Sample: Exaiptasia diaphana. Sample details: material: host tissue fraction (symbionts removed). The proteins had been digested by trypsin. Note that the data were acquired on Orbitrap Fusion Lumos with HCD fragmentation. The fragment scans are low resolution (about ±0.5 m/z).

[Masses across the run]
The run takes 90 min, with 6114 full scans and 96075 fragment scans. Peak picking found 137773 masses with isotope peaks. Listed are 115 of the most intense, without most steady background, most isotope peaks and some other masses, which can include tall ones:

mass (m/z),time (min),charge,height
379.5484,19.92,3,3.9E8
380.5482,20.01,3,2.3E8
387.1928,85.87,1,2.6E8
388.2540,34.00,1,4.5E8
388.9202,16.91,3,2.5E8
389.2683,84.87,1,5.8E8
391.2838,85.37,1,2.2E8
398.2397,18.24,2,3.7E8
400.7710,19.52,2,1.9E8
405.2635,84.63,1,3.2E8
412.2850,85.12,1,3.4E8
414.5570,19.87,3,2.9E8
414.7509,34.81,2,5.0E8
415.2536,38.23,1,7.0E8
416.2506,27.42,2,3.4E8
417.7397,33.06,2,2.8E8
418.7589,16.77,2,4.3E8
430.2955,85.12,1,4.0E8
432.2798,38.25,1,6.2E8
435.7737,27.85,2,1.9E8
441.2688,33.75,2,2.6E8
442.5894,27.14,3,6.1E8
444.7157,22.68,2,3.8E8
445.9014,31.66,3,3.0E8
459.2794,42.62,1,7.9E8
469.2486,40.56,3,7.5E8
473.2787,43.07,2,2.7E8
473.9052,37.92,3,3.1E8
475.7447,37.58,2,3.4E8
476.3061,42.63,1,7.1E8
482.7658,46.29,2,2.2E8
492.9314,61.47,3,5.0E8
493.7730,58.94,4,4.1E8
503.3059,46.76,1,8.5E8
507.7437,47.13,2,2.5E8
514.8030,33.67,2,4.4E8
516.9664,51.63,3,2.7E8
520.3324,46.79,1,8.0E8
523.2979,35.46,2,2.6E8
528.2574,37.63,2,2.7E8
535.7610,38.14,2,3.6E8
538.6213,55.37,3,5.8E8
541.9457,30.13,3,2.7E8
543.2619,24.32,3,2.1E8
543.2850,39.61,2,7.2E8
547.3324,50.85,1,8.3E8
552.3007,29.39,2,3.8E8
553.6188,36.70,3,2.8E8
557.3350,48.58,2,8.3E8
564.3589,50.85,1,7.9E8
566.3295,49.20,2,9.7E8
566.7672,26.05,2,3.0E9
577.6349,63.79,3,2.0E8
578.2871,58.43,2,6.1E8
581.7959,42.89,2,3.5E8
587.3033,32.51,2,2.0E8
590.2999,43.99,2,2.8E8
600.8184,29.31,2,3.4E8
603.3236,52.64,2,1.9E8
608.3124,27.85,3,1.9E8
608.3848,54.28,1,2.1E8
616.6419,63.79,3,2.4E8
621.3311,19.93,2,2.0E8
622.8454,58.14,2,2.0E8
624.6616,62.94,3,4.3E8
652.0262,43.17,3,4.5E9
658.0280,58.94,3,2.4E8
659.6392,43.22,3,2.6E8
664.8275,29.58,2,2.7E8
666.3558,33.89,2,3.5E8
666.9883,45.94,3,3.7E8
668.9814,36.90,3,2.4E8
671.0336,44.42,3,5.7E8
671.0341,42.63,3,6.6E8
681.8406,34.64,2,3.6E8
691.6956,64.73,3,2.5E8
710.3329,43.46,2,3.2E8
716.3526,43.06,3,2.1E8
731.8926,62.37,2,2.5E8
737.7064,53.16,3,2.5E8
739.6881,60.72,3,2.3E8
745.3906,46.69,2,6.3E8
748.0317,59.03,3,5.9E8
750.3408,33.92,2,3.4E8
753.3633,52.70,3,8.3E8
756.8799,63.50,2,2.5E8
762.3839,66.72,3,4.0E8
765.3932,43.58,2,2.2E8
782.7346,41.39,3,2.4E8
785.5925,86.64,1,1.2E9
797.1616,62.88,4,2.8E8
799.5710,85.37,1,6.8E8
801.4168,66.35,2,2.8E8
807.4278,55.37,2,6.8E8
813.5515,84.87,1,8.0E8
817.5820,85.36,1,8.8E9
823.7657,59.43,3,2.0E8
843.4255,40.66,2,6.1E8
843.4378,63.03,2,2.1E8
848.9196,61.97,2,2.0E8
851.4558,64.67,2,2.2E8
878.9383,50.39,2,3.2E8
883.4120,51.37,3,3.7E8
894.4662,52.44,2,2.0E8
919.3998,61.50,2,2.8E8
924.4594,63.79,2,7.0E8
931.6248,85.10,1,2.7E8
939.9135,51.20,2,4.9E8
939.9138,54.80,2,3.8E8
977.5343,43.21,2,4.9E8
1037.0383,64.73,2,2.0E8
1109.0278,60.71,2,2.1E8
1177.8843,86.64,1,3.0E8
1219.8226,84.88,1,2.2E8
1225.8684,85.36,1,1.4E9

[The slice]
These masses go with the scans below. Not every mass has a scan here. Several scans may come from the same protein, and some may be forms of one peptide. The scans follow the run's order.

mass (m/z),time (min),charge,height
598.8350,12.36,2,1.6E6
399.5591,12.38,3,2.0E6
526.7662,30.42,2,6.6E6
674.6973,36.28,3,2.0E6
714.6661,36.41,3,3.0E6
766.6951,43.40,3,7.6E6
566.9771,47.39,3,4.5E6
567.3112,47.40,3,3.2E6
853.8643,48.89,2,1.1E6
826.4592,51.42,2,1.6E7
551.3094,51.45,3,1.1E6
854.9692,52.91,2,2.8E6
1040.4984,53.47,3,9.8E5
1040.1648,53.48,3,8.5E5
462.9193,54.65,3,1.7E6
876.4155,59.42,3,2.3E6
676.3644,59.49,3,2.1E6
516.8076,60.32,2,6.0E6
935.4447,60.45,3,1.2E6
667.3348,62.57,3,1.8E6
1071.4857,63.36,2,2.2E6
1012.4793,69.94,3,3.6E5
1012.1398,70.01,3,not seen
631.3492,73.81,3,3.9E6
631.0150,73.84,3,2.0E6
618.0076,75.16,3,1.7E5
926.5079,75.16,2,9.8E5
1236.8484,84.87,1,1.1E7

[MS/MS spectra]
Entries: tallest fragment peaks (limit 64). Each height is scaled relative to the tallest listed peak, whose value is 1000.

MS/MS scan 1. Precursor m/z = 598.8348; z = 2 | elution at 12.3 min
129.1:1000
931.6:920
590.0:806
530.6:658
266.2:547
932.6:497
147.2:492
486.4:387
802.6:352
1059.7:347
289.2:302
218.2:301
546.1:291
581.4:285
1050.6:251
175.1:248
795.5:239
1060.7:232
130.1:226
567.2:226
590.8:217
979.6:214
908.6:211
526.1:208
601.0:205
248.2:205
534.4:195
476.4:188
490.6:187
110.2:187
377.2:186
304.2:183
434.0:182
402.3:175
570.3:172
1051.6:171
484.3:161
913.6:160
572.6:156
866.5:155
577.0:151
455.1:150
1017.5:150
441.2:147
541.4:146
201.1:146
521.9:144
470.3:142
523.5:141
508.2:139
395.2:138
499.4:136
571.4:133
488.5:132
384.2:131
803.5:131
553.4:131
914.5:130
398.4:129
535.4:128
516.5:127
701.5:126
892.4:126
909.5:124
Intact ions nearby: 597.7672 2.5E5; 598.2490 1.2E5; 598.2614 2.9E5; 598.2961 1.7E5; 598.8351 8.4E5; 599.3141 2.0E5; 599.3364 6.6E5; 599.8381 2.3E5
Hits:
#1 HKETGEILAAK 99%
What each peak is:
y1 147.2
y2 218.2
y3 289.2
y4 402.3
y7 701.5
y8 802.6
y9 931.6
y10 1059.7
y10²⁺ 530.6
b2 266.2
b3 395.2
b5 553.4
b7 795.5
b8 908.6
b9 979.6
b10 1050.6
y1-H2O 129.1
y9-H2O 913.6
b2-H2O 248.2
b3-H2O 377.2
precursor-H2O²⁺ 590.0
y8+i 803.5
b8+i 909.5
y9+i 932.6
b10+i 1051.6
y10+i 1060.7

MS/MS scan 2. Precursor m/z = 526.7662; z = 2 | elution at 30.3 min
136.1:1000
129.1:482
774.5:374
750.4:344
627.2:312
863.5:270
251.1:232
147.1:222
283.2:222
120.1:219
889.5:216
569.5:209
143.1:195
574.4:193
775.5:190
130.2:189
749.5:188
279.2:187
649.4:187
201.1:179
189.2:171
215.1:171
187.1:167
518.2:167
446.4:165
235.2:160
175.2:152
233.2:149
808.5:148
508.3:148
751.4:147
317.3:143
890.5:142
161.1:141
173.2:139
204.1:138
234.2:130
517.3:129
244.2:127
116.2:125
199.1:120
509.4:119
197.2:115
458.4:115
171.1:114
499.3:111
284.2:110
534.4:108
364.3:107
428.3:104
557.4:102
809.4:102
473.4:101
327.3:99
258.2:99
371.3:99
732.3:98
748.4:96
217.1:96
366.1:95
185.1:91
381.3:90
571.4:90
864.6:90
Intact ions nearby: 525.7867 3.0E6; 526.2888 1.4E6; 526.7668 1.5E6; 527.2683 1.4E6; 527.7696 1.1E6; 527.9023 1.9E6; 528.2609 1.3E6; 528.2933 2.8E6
Hits:
#1 YDSLQELGK 99%
What each peak is:
y1 147.1
y2 204.1
y3 317.3
y4 446.4
y5 574.4
y7 774.5
y8 889.5
b2 279.2
b3 366.1
y1-H2O 129.1
y2-NH3 187.1
y4-H2O 428.3
y5-NH3 557.4
a2 251.1
y7+i 775.5
y8+i 890.5

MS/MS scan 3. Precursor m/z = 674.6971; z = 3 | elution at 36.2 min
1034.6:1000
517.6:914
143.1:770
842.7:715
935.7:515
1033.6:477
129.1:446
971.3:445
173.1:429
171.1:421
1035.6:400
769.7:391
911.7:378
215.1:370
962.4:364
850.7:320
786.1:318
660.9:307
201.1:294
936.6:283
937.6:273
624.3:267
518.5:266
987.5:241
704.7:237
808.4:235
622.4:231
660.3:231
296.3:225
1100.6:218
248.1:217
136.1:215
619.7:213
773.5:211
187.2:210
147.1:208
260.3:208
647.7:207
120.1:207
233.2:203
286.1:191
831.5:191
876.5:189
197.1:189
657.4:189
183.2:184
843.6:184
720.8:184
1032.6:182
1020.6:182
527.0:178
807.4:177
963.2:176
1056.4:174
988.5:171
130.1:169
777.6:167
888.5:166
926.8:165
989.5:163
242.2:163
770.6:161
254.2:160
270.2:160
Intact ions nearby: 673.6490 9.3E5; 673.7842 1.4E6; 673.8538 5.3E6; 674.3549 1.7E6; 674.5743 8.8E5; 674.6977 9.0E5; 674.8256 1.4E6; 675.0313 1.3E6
Hits:
#1 VTAVNPHGQVSC[+57.0215]SAQLIIK 99%
What each peak is:
y1 147.1
y2 260.3
y3²⁺ 187.2
y11²⁺ 624.3
y13²⁺ 720.8
y14²⁺ 769.7
y17²⁺ 911.7
y18²⁺ 962.4
b2 201.1
y1-H2O 129.1
y2-H2O 242.2
b2-H2O 183.2
b3-H2O 254.2
b13-H2O²⁺ 660.3
a2 173.1

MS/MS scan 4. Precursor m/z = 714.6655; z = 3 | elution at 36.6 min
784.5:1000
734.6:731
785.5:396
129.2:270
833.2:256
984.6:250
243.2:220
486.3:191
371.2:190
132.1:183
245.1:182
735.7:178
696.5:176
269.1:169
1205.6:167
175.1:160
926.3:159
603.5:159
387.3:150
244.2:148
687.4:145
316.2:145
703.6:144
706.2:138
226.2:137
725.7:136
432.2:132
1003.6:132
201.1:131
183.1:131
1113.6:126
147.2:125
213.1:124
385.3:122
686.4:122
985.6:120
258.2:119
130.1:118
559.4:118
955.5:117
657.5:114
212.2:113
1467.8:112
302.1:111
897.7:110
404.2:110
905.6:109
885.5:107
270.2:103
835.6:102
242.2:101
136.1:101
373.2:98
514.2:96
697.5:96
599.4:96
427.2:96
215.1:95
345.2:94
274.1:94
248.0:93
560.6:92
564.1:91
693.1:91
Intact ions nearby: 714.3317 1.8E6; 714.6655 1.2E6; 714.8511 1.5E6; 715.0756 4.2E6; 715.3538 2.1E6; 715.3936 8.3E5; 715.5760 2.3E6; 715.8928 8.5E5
Hits:
#1 NQPNGYPGDQDC[+57.0215]VHTLGLR with an M+1 precursor 98%
What each peak is:
y1 175.1
y3 345.2
y5 559.4
y6 696.5
y8 955.5
y11²⁺ 657.5
y13 1467.8
y13²⁺ 734.6
b2 243.2
y15-H2O²⁺ 835.6
b2-NH3 226.2
a2 215.1
imm Y 136.1
y6+i 697.5

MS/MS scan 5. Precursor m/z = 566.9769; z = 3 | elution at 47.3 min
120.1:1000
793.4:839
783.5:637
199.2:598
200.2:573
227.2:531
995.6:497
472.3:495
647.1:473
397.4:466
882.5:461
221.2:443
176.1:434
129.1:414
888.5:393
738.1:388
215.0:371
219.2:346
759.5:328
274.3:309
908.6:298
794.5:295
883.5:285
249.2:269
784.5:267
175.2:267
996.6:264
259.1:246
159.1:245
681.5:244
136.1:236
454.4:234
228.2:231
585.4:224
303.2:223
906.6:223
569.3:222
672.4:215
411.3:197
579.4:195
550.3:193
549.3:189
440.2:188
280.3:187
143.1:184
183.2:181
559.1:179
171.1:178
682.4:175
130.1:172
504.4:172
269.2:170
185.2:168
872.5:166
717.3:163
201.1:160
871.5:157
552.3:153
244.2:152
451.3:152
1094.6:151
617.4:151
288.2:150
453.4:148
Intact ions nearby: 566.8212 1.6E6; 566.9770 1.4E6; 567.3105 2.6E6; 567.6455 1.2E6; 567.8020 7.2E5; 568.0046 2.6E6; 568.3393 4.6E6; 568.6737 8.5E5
Hits:
#1 FTGTPTVLVTLEHQR 99%
What each peak is:
y1 175.2
y2 303.2
y3 440.2
y4 569.3
y6 783.5
y7 882.5
y8 995.6
y9 1094.6
y11²⁺ 647.1
b2 249.2
b5 504.4
y4-NH3 552.3
b3-H2O 288.2
a2 221.2
imm F 120.1
y6+i 784.5
y7+i 883.5
y8+i 996.6

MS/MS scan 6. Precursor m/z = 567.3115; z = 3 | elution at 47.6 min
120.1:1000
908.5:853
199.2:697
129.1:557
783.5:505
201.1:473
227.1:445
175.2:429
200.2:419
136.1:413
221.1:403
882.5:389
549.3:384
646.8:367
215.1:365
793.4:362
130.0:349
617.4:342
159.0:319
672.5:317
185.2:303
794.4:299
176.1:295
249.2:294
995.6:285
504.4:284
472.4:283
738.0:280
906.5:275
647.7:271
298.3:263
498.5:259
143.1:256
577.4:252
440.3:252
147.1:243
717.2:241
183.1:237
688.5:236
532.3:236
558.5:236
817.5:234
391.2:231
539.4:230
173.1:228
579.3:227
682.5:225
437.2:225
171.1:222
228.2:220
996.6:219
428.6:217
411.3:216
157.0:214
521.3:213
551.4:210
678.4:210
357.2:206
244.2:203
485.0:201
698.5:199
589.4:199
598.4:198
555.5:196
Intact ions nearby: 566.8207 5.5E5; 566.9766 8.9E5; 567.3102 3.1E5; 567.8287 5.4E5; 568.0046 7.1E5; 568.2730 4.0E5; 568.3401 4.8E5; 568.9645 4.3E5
Hits:
#1 FTGTPTVLVTLEHQR with an M+1 precursor 99%
What each peak is:
y1 175.2
y3 440.3
y5 682.5
y6 783.5
y7 882.5
y8 995.6
y8²⁺ 498.5
y10²⁺ 598.4
y11²⁺ 646.8
b2 249.2
b5 504.4
b8 817.5
y12-H2O²⁺ 688.5
a2 221.1
imm F 120.1
y8+i 996.6

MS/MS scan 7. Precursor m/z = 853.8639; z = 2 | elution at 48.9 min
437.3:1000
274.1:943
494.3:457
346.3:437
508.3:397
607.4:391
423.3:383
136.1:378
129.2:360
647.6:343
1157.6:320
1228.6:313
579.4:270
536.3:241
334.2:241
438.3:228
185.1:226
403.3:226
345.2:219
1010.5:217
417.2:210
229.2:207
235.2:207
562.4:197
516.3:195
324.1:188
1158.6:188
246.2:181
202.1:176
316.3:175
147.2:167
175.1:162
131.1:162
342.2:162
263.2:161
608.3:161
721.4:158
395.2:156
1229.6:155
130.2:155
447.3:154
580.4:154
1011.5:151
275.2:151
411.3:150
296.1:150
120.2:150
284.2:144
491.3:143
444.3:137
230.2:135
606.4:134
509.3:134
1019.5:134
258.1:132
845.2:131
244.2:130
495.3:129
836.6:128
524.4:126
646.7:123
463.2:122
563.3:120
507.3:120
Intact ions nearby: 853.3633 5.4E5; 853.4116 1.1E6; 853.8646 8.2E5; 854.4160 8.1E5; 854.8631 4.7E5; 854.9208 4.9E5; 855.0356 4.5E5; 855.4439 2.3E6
Hits:
#1 SNNYAFC[+57.0215]EDVNFAR 99%
What each peak is:
y1 175.1
y2 246.2
y4 507.3
y5 606.4
y6 721.4
y8 1010.5
y9 1157.6
y9²⁺ 579.4
y10 1228.6
b2 202.1
b3 316.3
y2-NH3 229.2
b2-NH3 185.1
precursor-H2O²⁺ 845.2
imm F 120.2
imm Y 136.1
y8+i 1011.5
y9+i 1158.6
y10+i 1229.6

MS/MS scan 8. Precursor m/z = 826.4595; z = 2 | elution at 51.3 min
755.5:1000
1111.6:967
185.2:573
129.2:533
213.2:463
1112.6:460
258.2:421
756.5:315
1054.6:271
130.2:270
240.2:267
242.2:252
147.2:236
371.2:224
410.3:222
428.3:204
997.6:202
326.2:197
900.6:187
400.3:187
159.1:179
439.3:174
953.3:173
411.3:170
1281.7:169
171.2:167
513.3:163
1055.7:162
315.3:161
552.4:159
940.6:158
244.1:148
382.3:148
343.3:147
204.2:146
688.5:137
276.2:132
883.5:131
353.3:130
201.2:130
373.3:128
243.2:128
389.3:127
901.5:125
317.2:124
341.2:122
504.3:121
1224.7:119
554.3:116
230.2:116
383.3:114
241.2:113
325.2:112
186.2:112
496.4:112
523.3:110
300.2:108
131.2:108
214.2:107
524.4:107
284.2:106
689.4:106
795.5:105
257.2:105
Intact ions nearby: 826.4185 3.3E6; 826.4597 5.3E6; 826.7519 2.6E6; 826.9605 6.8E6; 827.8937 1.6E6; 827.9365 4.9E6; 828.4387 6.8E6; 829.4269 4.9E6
Hits:
#1 LGSLGIGGGGGAPGGGGLLGK 99%
What each peak is:
y1 147.2
y2 204.2
y3 317.2
y9 755.5
y11 883.5
y12 940.6
y13 997.6
y14 1054.6
y15 1111.6
y16 1224.7
y17 1281.7
b2 171.2
b3 258.2
b4 371.2
b5 428.3
y1-H2O 129.2
y3-NH3 300.2
b3-H2O 240.2
b4-H2O 353.3
b5-H2O 410.3
b6-H2O 523.3
a3 230.2
a4 343.3
a5 400.3
a6 513.3
y9+i 756.5
y14+i 1055.7
y15+i 1112.6

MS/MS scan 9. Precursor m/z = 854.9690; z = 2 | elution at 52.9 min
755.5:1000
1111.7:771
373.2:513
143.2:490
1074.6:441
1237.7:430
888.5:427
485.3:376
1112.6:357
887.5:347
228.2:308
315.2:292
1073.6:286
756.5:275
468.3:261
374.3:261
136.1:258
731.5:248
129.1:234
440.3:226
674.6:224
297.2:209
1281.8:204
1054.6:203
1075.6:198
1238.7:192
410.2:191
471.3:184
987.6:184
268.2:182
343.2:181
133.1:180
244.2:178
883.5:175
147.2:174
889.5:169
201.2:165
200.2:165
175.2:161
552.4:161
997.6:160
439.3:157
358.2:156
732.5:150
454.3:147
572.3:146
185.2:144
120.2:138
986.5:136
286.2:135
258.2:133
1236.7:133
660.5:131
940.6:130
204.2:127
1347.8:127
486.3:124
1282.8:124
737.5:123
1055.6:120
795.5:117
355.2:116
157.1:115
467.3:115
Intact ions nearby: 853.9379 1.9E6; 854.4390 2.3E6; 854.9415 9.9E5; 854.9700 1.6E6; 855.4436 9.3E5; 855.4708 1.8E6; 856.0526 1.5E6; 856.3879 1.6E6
Relative to scan 8, the neutral mass is about 57.02 Da heavier. Shared peaks include scan 8's y1, y2, y9, y12, y13, y14, y15 and y17. Moved by the same mass: scan 8's b2 to 228.2, b3 to 315.2, b5 to 485.3.
Hits:
#1 [+57.0215]-LGSLGIGGGGGAPGGGGLLGK 50%
What each peak is:
y1 147.2
y2 204.2
y9 755.5
y12 940.6
y13 997.6
y14 1054.6
y15 1111.7
y17 1281.8
b2 228.2
b3 315.2
b5 485.3
y1-H2O 129.1
y9-H2O 737.5
b3-H2O 297.2
b4-H2O 410.2
b5-H2O 467.3
a1 143.2
a2 200.2
y11 or b11 883.5
b5+i 486.3
y9+i 756.5
y14+i 1055.6
y15+i 1112.6
y17+i 1282.8

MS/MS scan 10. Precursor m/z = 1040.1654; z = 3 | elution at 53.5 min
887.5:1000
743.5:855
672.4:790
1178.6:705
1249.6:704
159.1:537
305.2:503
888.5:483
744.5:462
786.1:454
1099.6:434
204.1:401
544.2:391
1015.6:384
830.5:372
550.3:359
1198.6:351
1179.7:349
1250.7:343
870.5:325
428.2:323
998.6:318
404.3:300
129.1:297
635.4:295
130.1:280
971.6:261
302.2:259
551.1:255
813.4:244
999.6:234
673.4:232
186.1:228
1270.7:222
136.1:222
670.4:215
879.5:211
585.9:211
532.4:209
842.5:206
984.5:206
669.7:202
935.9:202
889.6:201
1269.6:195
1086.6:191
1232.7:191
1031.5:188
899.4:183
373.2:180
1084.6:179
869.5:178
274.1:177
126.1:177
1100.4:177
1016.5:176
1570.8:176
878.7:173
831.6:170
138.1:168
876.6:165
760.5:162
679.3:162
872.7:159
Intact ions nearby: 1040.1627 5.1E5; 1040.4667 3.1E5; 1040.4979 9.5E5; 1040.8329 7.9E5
Hits:
#1 TGRNDQPTNDVASVDWIAYQGSPNGAVTGK 99%
What each peak is:
y2 204.1
y3 305.2
y4 404.3
y6 532.4
y8 743.5
y9 830.5
y10 887.5
y11 1015.6
y12 1178.6
y13 1249.6
b5 544.2
b6 672.4
b9 984.5
b10 1099.6
b10²⁺ 550.3
b11 1198.6
b12 1269.6
b12²⁺ 635.4
b15 1570.8
b15²⁺ 786.1
b17²⁺ 935.9
y1-H2O 129.1
y2-H2O 186.1
y9-NH3 813.4
y10-H2O 869.5
y11-NH3 998.6
y13-NH3 1232.7
imm Y 136.1
b6+i 673.4
y8+i 744.5
y9+i 831.6
y10+i 888.5
y11-NH3+i 999.6
y11+i 1016.5
b10+i 1100.4
y12+i 1179.7
y13+i 1250.7

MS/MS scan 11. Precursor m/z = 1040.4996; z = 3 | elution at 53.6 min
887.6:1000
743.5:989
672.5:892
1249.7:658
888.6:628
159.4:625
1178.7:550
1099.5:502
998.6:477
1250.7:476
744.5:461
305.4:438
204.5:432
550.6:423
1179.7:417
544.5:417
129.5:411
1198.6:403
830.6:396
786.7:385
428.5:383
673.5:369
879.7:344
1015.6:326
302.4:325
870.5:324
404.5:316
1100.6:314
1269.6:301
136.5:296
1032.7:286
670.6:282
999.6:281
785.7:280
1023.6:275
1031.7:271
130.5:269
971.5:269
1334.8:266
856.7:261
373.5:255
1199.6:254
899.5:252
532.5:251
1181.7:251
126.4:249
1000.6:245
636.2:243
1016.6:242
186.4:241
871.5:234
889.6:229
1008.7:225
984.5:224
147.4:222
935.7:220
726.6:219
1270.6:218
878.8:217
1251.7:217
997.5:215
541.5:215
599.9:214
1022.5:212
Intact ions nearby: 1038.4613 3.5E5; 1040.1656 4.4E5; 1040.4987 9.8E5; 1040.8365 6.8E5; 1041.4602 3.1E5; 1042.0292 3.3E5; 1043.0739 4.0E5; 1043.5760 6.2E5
Hits:
#1 TGRNDQPTNDVASVDWIAYQGSPNGAVTGK with an M+1 precursor 99%
What each peak is:
y3 305.4
y4 404.5
y6 532.5
y8 743.5
y9 830.6
y10 887.6
y11 1015.6
y12 1178.7
y13 1249.7
b5 544.5
b6 672.5
b8 870.5
b9 984.5
b10 1099.5
b10²⁺ 550.6
b11 1198.6
b11²⁺ 599.9
b12 1269.6
b16²⁺ 878.8
b17²⁺ 935.7
y8-NH3 726.6
b11-NH3 1181.7
b6+i 673.5
y8+i 744.5
b8+i 871.5
y10+i 888.6
y11+i 1016.6
b10+i 1100.6
y12+i 1179.7
b11+i 1199.6
y13+i 1250.7
b12+i 1270.6

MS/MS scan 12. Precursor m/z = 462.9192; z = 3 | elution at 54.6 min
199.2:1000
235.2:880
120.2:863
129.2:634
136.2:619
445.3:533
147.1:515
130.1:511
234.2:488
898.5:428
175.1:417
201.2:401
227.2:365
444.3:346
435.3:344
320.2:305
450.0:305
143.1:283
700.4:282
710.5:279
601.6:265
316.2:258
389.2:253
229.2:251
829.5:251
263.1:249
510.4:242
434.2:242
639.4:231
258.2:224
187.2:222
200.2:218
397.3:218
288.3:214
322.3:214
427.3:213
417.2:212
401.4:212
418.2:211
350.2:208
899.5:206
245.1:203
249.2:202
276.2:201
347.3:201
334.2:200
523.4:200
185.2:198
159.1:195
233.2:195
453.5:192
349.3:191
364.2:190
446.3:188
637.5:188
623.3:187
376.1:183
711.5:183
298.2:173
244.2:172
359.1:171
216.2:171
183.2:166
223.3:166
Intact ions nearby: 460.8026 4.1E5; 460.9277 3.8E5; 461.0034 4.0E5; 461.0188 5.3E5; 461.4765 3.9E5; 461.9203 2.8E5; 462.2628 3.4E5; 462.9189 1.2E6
Hits:
#1 LIDFGMAHIIEK 99%
What each peak is:
y1 147.1
y2 276.2
y3 389.2
y5 639.4
y5²⁺ 320.2
y6 710.5
y8 898.5
y8²⁺ 450.0
y9²⁺ 523.4
y11²⁺ 637.5
b2 227.2
y1-H2O 129.2
y2-H2O 258.2
b8-H2O²⁺ 434.2
a2 199.2
imm F 120.2
y8+i 899.5

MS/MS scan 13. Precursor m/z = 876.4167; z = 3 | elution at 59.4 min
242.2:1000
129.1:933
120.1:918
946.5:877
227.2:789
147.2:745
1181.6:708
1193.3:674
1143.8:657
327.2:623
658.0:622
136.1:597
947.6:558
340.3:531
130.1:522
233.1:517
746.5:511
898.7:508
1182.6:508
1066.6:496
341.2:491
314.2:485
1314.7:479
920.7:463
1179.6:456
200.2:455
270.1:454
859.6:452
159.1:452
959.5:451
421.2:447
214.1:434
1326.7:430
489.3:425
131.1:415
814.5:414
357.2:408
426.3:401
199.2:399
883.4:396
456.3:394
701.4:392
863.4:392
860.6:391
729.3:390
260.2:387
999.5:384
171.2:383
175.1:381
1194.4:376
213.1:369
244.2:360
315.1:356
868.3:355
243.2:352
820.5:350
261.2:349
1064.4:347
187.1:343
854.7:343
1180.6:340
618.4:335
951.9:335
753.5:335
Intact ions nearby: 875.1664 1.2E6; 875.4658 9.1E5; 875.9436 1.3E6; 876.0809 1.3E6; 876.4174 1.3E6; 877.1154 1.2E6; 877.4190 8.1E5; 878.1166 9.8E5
Hits:
#1 FIC[+57.0215]VTNYTPESPGDVSLQEGDAVK with an M+1 precursor 99%
What each peak is:
y1 147.2
y5 489.3
y6 618.4
y7 746.5
y8 859.6
y9 946.5
y13 1314.7
y13²⁺ 658.0
y14²⁺ 701.4
y16²⁺ 814.5
b3 421.2
b8 999.5
y1-H2O 129.1
a2 233.1
imm F 120.1
imm Y 136.1
y9+i 947.6

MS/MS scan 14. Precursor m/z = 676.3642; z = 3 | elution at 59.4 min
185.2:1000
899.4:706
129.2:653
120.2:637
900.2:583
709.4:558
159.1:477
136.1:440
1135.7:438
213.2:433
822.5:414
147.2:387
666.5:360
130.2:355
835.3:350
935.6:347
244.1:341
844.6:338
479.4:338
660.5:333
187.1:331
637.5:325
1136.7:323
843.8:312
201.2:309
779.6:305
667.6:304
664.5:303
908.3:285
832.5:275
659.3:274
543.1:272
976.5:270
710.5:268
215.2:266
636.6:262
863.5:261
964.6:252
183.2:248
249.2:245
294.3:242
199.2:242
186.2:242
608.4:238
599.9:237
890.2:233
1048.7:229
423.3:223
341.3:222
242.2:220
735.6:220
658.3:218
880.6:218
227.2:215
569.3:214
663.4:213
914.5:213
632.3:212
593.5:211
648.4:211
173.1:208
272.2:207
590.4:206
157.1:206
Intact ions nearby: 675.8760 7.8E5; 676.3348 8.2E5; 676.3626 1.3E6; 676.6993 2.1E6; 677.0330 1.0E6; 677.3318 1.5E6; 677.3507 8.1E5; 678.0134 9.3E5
Hits:
#1 VLQEGDLHSLLITEGQFK 99%
What each peak is:
y1 147.2
y2 294.3
y4 479.4
y5 608.4
y6 709.4
y7 822.5
y8 935.6
y9 1048.7
y10 1135.7
y14²⁺ 779.6
y15²⁺ 843.8
y16²⁺ 908.3
y17²⁺ 964.6
b2 213.2
b3 341.3
y1-H2O 129.2
y5-H2O 590.4
a2 185.2
imm F 120.2
y10+i 1136.7

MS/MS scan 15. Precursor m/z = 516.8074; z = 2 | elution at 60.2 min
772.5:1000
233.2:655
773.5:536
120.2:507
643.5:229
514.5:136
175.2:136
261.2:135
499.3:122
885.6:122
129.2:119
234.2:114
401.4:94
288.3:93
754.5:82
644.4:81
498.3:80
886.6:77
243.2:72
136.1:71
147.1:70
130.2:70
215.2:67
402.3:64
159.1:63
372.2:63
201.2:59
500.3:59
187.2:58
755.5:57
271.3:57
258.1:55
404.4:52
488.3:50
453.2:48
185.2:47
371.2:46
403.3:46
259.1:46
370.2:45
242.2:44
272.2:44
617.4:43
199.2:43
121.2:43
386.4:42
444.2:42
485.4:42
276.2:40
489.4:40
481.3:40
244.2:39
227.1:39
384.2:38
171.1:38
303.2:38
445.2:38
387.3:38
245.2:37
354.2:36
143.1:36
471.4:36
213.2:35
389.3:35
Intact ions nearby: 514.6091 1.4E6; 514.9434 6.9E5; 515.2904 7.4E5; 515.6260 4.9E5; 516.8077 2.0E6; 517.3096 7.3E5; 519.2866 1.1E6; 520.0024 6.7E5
Hits:
#1 FIEELLLR 99%
What each peak is:
y1 175.2
y2 288.3
y3 401.4
y4 514.5
y5 643.5
y6 772.5
y7 885.6
b2 261.2
y2-NH3 271.3
y6-H2O 754.5
b2-H2O 243.2
b3-H2O 372.2
a2 233.2
y5+i 644.4
y6+i 773.5
y7+i 886.6

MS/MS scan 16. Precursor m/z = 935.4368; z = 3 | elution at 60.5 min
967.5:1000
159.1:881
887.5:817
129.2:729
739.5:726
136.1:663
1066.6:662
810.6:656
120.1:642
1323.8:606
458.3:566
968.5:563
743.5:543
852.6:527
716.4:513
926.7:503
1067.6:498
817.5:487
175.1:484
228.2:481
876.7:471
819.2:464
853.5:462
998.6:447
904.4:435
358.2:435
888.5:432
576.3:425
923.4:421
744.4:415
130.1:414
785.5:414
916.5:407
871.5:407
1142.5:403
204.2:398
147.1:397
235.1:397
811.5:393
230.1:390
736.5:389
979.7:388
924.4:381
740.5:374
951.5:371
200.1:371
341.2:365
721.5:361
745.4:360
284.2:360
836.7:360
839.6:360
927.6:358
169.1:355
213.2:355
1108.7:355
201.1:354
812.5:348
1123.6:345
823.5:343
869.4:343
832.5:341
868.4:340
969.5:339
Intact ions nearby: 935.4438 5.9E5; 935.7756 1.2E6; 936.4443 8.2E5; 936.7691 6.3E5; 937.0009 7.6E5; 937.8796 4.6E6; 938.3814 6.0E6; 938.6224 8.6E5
Relative to scan 10, the neutral mass is about 314.19 Da lighter. The peaks in common include scan 10's y2, y8 and y10. Shifted by that mass: scan 10's b5 to 230.1 (b2 here), b6 to 358.2 (b3 here), b10 to 785.5 (b7 here).
Hits:
#1 NDQPTNDVASVDWIAYQGSPNGAVTGK 90%
What each peak is:
y1 147.1
y2 204.2
y8 743.5
y10 887.5
y16²⁺ 832.5
b2 230.1
b3 358.2
b7 785.5
imm Y 136.1
imm W 159.1
y10+i 888.5

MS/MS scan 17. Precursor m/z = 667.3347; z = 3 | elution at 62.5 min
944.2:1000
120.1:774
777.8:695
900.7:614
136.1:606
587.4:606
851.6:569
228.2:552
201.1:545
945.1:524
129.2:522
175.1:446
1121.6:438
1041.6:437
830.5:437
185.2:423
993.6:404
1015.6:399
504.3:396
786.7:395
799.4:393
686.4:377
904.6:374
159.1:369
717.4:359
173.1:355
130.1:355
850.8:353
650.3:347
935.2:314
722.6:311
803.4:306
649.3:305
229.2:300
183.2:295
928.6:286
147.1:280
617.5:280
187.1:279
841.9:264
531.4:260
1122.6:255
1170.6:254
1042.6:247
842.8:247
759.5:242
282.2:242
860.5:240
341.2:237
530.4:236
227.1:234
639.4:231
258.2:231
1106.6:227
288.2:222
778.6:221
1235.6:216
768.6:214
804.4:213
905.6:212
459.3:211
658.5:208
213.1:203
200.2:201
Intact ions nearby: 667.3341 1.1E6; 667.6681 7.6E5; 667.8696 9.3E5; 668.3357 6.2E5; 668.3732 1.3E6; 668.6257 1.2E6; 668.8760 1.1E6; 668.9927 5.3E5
Hits:
#1 ISVEQC[+57.0215]LEHTWLTVER 99%
What each peak is:
y1 175.1
y4 504.3
y5 617.5
y6 803.4
y7 904.6
y8 1041.6
y9 1170.6
y11²⁺ 722.6
y12²⁺ 786.7
y13²⁺ 850.8
y14²⁺ 900.7
y15²⁺ 944.2
b2 201.1
b6 717.4
b7 830.5
b13²⁺ 799.4
y13-H2O²⁺ 841.9
b2-H2O 183.2
b3-H2O 282.2
a2 173.1
imm W 159.1
y7+i 905.6
y8+i 1042.6

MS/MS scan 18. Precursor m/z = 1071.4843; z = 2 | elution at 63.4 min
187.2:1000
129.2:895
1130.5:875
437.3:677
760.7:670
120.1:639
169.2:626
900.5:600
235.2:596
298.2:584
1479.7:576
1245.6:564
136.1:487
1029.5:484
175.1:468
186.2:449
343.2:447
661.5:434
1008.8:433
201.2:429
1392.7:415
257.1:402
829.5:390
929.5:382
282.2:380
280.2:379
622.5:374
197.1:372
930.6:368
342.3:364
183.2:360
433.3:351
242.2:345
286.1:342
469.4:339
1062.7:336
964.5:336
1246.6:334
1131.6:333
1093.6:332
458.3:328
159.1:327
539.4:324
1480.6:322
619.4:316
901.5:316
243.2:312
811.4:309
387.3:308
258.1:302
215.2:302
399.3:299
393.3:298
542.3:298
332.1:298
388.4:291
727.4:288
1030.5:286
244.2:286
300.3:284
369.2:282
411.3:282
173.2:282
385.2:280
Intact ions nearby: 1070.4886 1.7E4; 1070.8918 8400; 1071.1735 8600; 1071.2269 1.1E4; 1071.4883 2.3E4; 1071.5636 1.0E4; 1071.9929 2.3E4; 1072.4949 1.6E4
Hits:
#1 ISVSFESFDTEANYDYVR 99%
What each peak is:
y1 175.1
y3 437.3
y6 829.5
y7 900.5
y8 1029.5
y9 1130.5
y10 1245.6
y11 1392.7
y12 1479.7
b2 201.2
b3 300.3
b4 387.3
b2-H2O 183.2
b4-H2O 369.2
a2 173.2
precursor-H2O²⁺ 1062.7
imm F 120.1
imm Y 136.1
y7+i 901.5
y8+i 1030.5
y9+i 1131.6
y10+i 1246.6
y12+i 1480.6

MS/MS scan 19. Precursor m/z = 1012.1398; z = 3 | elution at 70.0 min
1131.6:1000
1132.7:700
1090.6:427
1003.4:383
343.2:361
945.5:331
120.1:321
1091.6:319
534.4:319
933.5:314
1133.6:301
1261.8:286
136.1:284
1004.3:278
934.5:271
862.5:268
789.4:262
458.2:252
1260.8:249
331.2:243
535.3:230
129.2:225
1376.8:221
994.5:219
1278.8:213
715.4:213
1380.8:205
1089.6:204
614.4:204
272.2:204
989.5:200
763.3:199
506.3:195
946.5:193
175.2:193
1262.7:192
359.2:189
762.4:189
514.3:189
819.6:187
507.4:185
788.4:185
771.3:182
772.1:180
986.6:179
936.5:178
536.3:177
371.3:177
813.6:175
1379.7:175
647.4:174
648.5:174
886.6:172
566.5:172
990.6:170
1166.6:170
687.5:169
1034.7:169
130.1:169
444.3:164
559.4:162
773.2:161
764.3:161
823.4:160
Hits:
#1 IGQTNPDNYYC[+57.0215]DTITFPTAFTGVDPVK 99%
What each peak is:
y3 343.2
y4 458.2
y6 614.4
y7 715.4
y8 862.5
y9 933.5
y10 1034.7
y11 1131.6
y11²⁺ 566.5
y12 1278.8
y13 1379.7
b5 514.3
b9 1003.4
b10 1166.6
y1-H2O 129.2
y15-H2O²⁺ 788.4
b8-NH3 823.4
b14-H2O²⁺ 819.6
imm F 120.1
imm Y 136.1
b9+i 1004.3
y11+i 1132.7

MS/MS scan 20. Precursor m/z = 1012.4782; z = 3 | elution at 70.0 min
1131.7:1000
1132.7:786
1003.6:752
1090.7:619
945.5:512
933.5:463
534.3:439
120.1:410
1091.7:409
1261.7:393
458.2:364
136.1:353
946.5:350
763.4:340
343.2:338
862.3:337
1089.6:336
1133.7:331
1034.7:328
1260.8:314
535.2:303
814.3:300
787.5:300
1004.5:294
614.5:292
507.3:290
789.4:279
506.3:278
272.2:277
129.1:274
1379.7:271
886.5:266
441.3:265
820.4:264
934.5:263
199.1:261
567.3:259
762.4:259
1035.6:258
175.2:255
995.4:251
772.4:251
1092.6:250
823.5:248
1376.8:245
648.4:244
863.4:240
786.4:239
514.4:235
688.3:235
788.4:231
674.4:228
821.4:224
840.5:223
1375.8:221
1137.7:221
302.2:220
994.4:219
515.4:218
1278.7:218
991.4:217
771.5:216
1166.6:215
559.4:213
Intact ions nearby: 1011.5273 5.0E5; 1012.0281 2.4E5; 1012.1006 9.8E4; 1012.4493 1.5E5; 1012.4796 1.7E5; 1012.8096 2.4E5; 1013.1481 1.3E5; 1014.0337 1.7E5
Hits:
#1 IGQTNPDNYYC[+57.0215]DTITFPTAFTGVDPVK with an M+1 precursor 99%
What each peak is:
y3 343.2
y4 458.2
y6 614.5
y8 862.3
y9 933.5
y10 1034.7
y11 1131.7
y12 1278.7
y13 1379.7
b5 514.4
b8 840.5
b9 1003.6
b10 1166.6
y1-H2O 129.1
y4-NH3 441.3
imm F 120.1
imm Y 136.1
y8+i 863.4
y9+i 934.5
b9+i 1004.5
y10+i 1035.6
y11+i 1132.7

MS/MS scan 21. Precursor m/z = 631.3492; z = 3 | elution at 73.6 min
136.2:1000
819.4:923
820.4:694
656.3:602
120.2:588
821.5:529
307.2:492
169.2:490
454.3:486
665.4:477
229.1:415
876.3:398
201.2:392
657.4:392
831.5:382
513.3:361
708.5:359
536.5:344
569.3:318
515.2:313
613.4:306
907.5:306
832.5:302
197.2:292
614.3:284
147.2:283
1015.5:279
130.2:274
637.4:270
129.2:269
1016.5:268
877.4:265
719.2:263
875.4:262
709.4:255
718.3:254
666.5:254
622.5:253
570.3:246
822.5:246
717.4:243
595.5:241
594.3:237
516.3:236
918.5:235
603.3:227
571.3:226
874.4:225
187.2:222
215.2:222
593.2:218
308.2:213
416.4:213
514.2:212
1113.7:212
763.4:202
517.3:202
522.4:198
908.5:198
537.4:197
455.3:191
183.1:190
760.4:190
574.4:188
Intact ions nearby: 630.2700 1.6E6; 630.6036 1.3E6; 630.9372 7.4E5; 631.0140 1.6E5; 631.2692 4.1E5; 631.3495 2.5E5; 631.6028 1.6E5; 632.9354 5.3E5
Hits:
#1 ERPPNAIEYLATYLLK with an M+1 precursor 99%
What each peak is:
y1 147.2
y3²⁺ 187.2
y4 536.5
y5 637.4
y6 708.5
y9 1113.7
b5 594.3
b6 665.4
b8 907.5
b8²⁺ 454.3
y1-H2O 129.2
y1-NH3 130.2
imm Y 136.2
b6+i 666.5
b8+i 908.5

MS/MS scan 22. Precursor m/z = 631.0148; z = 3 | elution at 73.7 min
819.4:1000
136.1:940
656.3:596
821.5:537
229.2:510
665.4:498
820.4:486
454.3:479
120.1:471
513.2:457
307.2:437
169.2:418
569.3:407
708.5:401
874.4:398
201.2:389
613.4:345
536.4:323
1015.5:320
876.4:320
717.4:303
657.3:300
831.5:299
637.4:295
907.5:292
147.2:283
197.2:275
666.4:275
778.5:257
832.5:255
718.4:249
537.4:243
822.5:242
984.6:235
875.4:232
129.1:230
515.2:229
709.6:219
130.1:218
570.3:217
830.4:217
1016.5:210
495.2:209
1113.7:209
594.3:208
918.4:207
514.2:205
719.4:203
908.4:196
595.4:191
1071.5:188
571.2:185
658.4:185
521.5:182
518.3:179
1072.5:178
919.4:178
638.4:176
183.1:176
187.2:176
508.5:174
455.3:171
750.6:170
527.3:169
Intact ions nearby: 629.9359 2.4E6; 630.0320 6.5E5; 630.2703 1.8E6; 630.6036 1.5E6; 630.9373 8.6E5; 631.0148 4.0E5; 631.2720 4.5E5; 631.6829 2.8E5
Hits:
#1 ERPPNAIEYLATYLLK 99%
What each peak is:
y1 147.2
y3²⁺ 187.2
y4 536.4
y5 637.4
y6 708.5
y7 821.5
y8 984.6
y9 1113.7
b5 594.3
b6 665.4
b7 778.5
b8 907.5
b8²⁺ 454.3
y1-H2O 129.1
y4-H2O 518.3
imm Y 136.1
b6+i 666.4
y6+i 709.6
y7+i 822.5
b8+i 908.4

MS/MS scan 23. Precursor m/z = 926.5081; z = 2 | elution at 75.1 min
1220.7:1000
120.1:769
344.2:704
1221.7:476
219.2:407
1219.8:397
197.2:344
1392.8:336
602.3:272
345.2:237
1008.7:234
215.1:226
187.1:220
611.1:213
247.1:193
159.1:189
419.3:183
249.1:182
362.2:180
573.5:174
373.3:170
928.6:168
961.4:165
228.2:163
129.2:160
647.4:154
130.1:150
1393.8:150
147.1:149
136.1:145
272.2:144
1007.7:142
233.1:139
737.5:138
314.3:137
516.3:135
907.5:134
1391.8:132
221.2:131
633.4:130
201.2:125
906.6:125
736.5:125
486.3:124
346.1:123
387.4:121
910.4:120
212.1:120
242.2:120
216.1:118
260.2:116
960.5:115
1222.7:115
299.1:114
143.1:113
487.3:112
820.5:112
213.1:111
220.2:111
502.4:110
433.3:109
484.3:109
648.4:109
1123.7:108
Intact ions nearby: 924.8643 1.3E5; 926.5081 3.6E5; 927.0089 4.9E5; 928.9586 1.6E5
Hits:
#1 ITFVGDPDTGLYSLLIK 99%
What each peak is:
y1 147.1
y2 260.2
y3 373.3
y4 486.3
y5 573.5
y6 736.5
y8 906.6
y9 1007.7
y11 1219.8
y13 1391.8
b2 215.1
b3 362.2
b6 633.4
y1-H2O 129.2
y2-H2O 242.2
b2-H2O 197.2
b3-H2O 344.2
a2 187.1
a4 433.3
imm F 120.1
imm Y 136.1

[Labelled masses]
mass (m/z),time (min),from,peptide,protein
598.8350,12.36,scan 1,HKETGEILAAK,non-specific serine/threonine protein kinase (A0A913YCT5)
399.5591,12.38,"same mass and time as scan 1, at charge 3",HKETGEILAAK,non-specific serine/threonine protein kinase (A0A913YCT5)
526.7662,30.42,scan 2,YDSLQELGK,non-specific serine/threonine protein kinase (A0A913YCT5)
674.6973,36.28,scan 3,VTAVNPHGQVSC[+57.0215]SAQLIIK,non-specific serine/threonine protein kinase (A0A913YCT5)
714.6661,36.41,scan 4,NQPNGYPGDQDC[+57.0215]VHTLGLR with an M+1 precursor,Uncharacterized protein (A0A913XQ33)
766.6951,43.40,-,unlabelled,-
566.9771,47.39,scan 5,FTGTPTVLVTLEHQR,Uncharacterized protein (A0A913XQ33)
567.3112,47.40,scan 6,FTGTPTVLVTLEHQR with an M+1 precursor,Uncharacterized protein (A0A913XQ33)
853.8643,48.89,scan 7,SNNYAFC[+57.0215]EDVNFAR,a variant or close relative of Uncharacterized protein (A0A913XQ33)
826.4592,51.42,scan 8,LGSLGIGGGGGAPGGGGLLGK,non-specific serine/threonine protein kinase (A0A913YCT5)
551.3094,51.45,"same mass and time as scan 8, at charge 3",LGSLGIGGGGGAPGGGGLLGK,non-specific serine/threonine protein kinase (A0A913YCT5)
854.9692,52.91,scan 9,[+57.0215]-LGSLGIGGGGGAPGGGGLLGK (uncertain),"non-specific serine/threonine protein kinase (A0A913YCT5), if the peptide is right"
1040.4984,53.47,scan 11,TGRNDQPTNDVASVDWIAYQGSPNGAVTGK with an M+1 precursor,Uncharacterized protein (A0A913XQ33)
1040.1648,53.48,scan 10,TGRNDQPTNDVASVDWIAYQGSPNGAVTGK,Uncharacterized protein (A0A913XQ33)
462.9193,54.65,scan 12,LIDFGMAHIIEK,non-specific serine/threonine protein kinase (A0A913YCT5)
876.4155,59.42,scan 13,FIC[+57.0215]VTNYTPESPGDVSLQEGDAVK with an M+1 precursor,non-specific serine/threonine protein kinase (A0A913YCT5)
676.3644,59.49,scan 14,VLQEGDLHSLLITEGQFK,non-specific serine/threonine protein kinase (A0A913YCT5)
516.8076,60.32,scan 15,FIEELLLR,non-specific serine/threonine protein kinase (A0A913YCT5)
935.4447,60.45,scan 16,NDQPTNDVASVDWIAYQGSPNGAVTGK,Uncharacterized protein (A0A913XQ33)
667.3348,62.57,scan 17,ISVEQC[+57.0215]LEHTWLTVER,non-specific serine/threonine protein kinase (A0A913YCT5)
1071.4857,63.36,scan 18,ISVSFESFDTEANYDYVR,Uncharacterized protein (A0A913XQ33)
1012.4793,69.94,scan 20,IGQTNPDNYYC[+57.0215]DTITFPTAFTGVDPVK with an M+1 precursor,Uncharacterized protein (A0A913XQ33)
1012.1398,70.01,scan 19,IGQTNPDNYYC[+57.0215]DTITFPTAFTGVDPVK,Uncharacterized protein (A0A913XQ33)
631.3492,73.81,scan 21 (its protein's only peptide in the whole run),ERPPNAIEYLATYLLK with an M+1 precursor,Protein dpy-30 homolog (A0A913WP53) (rests on one peptide)
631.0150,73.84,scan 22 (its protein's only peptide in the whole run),ERPPNAIEYLATYLLK,Protein dpy-30 homolog (A0A913WP53) (rests on one peptide)
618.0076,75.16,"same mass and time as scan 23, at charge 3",ITFVGDPDTGLYSLLIK,non-specific serine/threonine protein kinase (A0A913YCT5)
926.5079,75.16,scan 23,ITFVGDPDTGLYSLLIK,non-specific serine/threonine protein kinase (A0A913YCT5)
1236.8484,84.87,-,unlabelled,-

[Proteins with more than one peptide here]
- Scans 1, 2, 3, 8, 12, 13, 14, 15, 17 and 23: 10 peptides of non-specific serine/threonine protein kinase (A0A913YCT5). These scans cover residues 15503-15519, 15625-15642, 15773-15796, 16524-16532, 16543-16553, 16663-16674, 16755-16762, 16817-16837, 16956-16974 and 17260-17275 of its 17855 residues. Scan 9 may belong here too.
- Scans 4, 5, 6, 7, 10, 11, 16, 18, 19 and 20: 7 peptides of Uncharacterized protein (A0A913XQ33) or of its close relatives.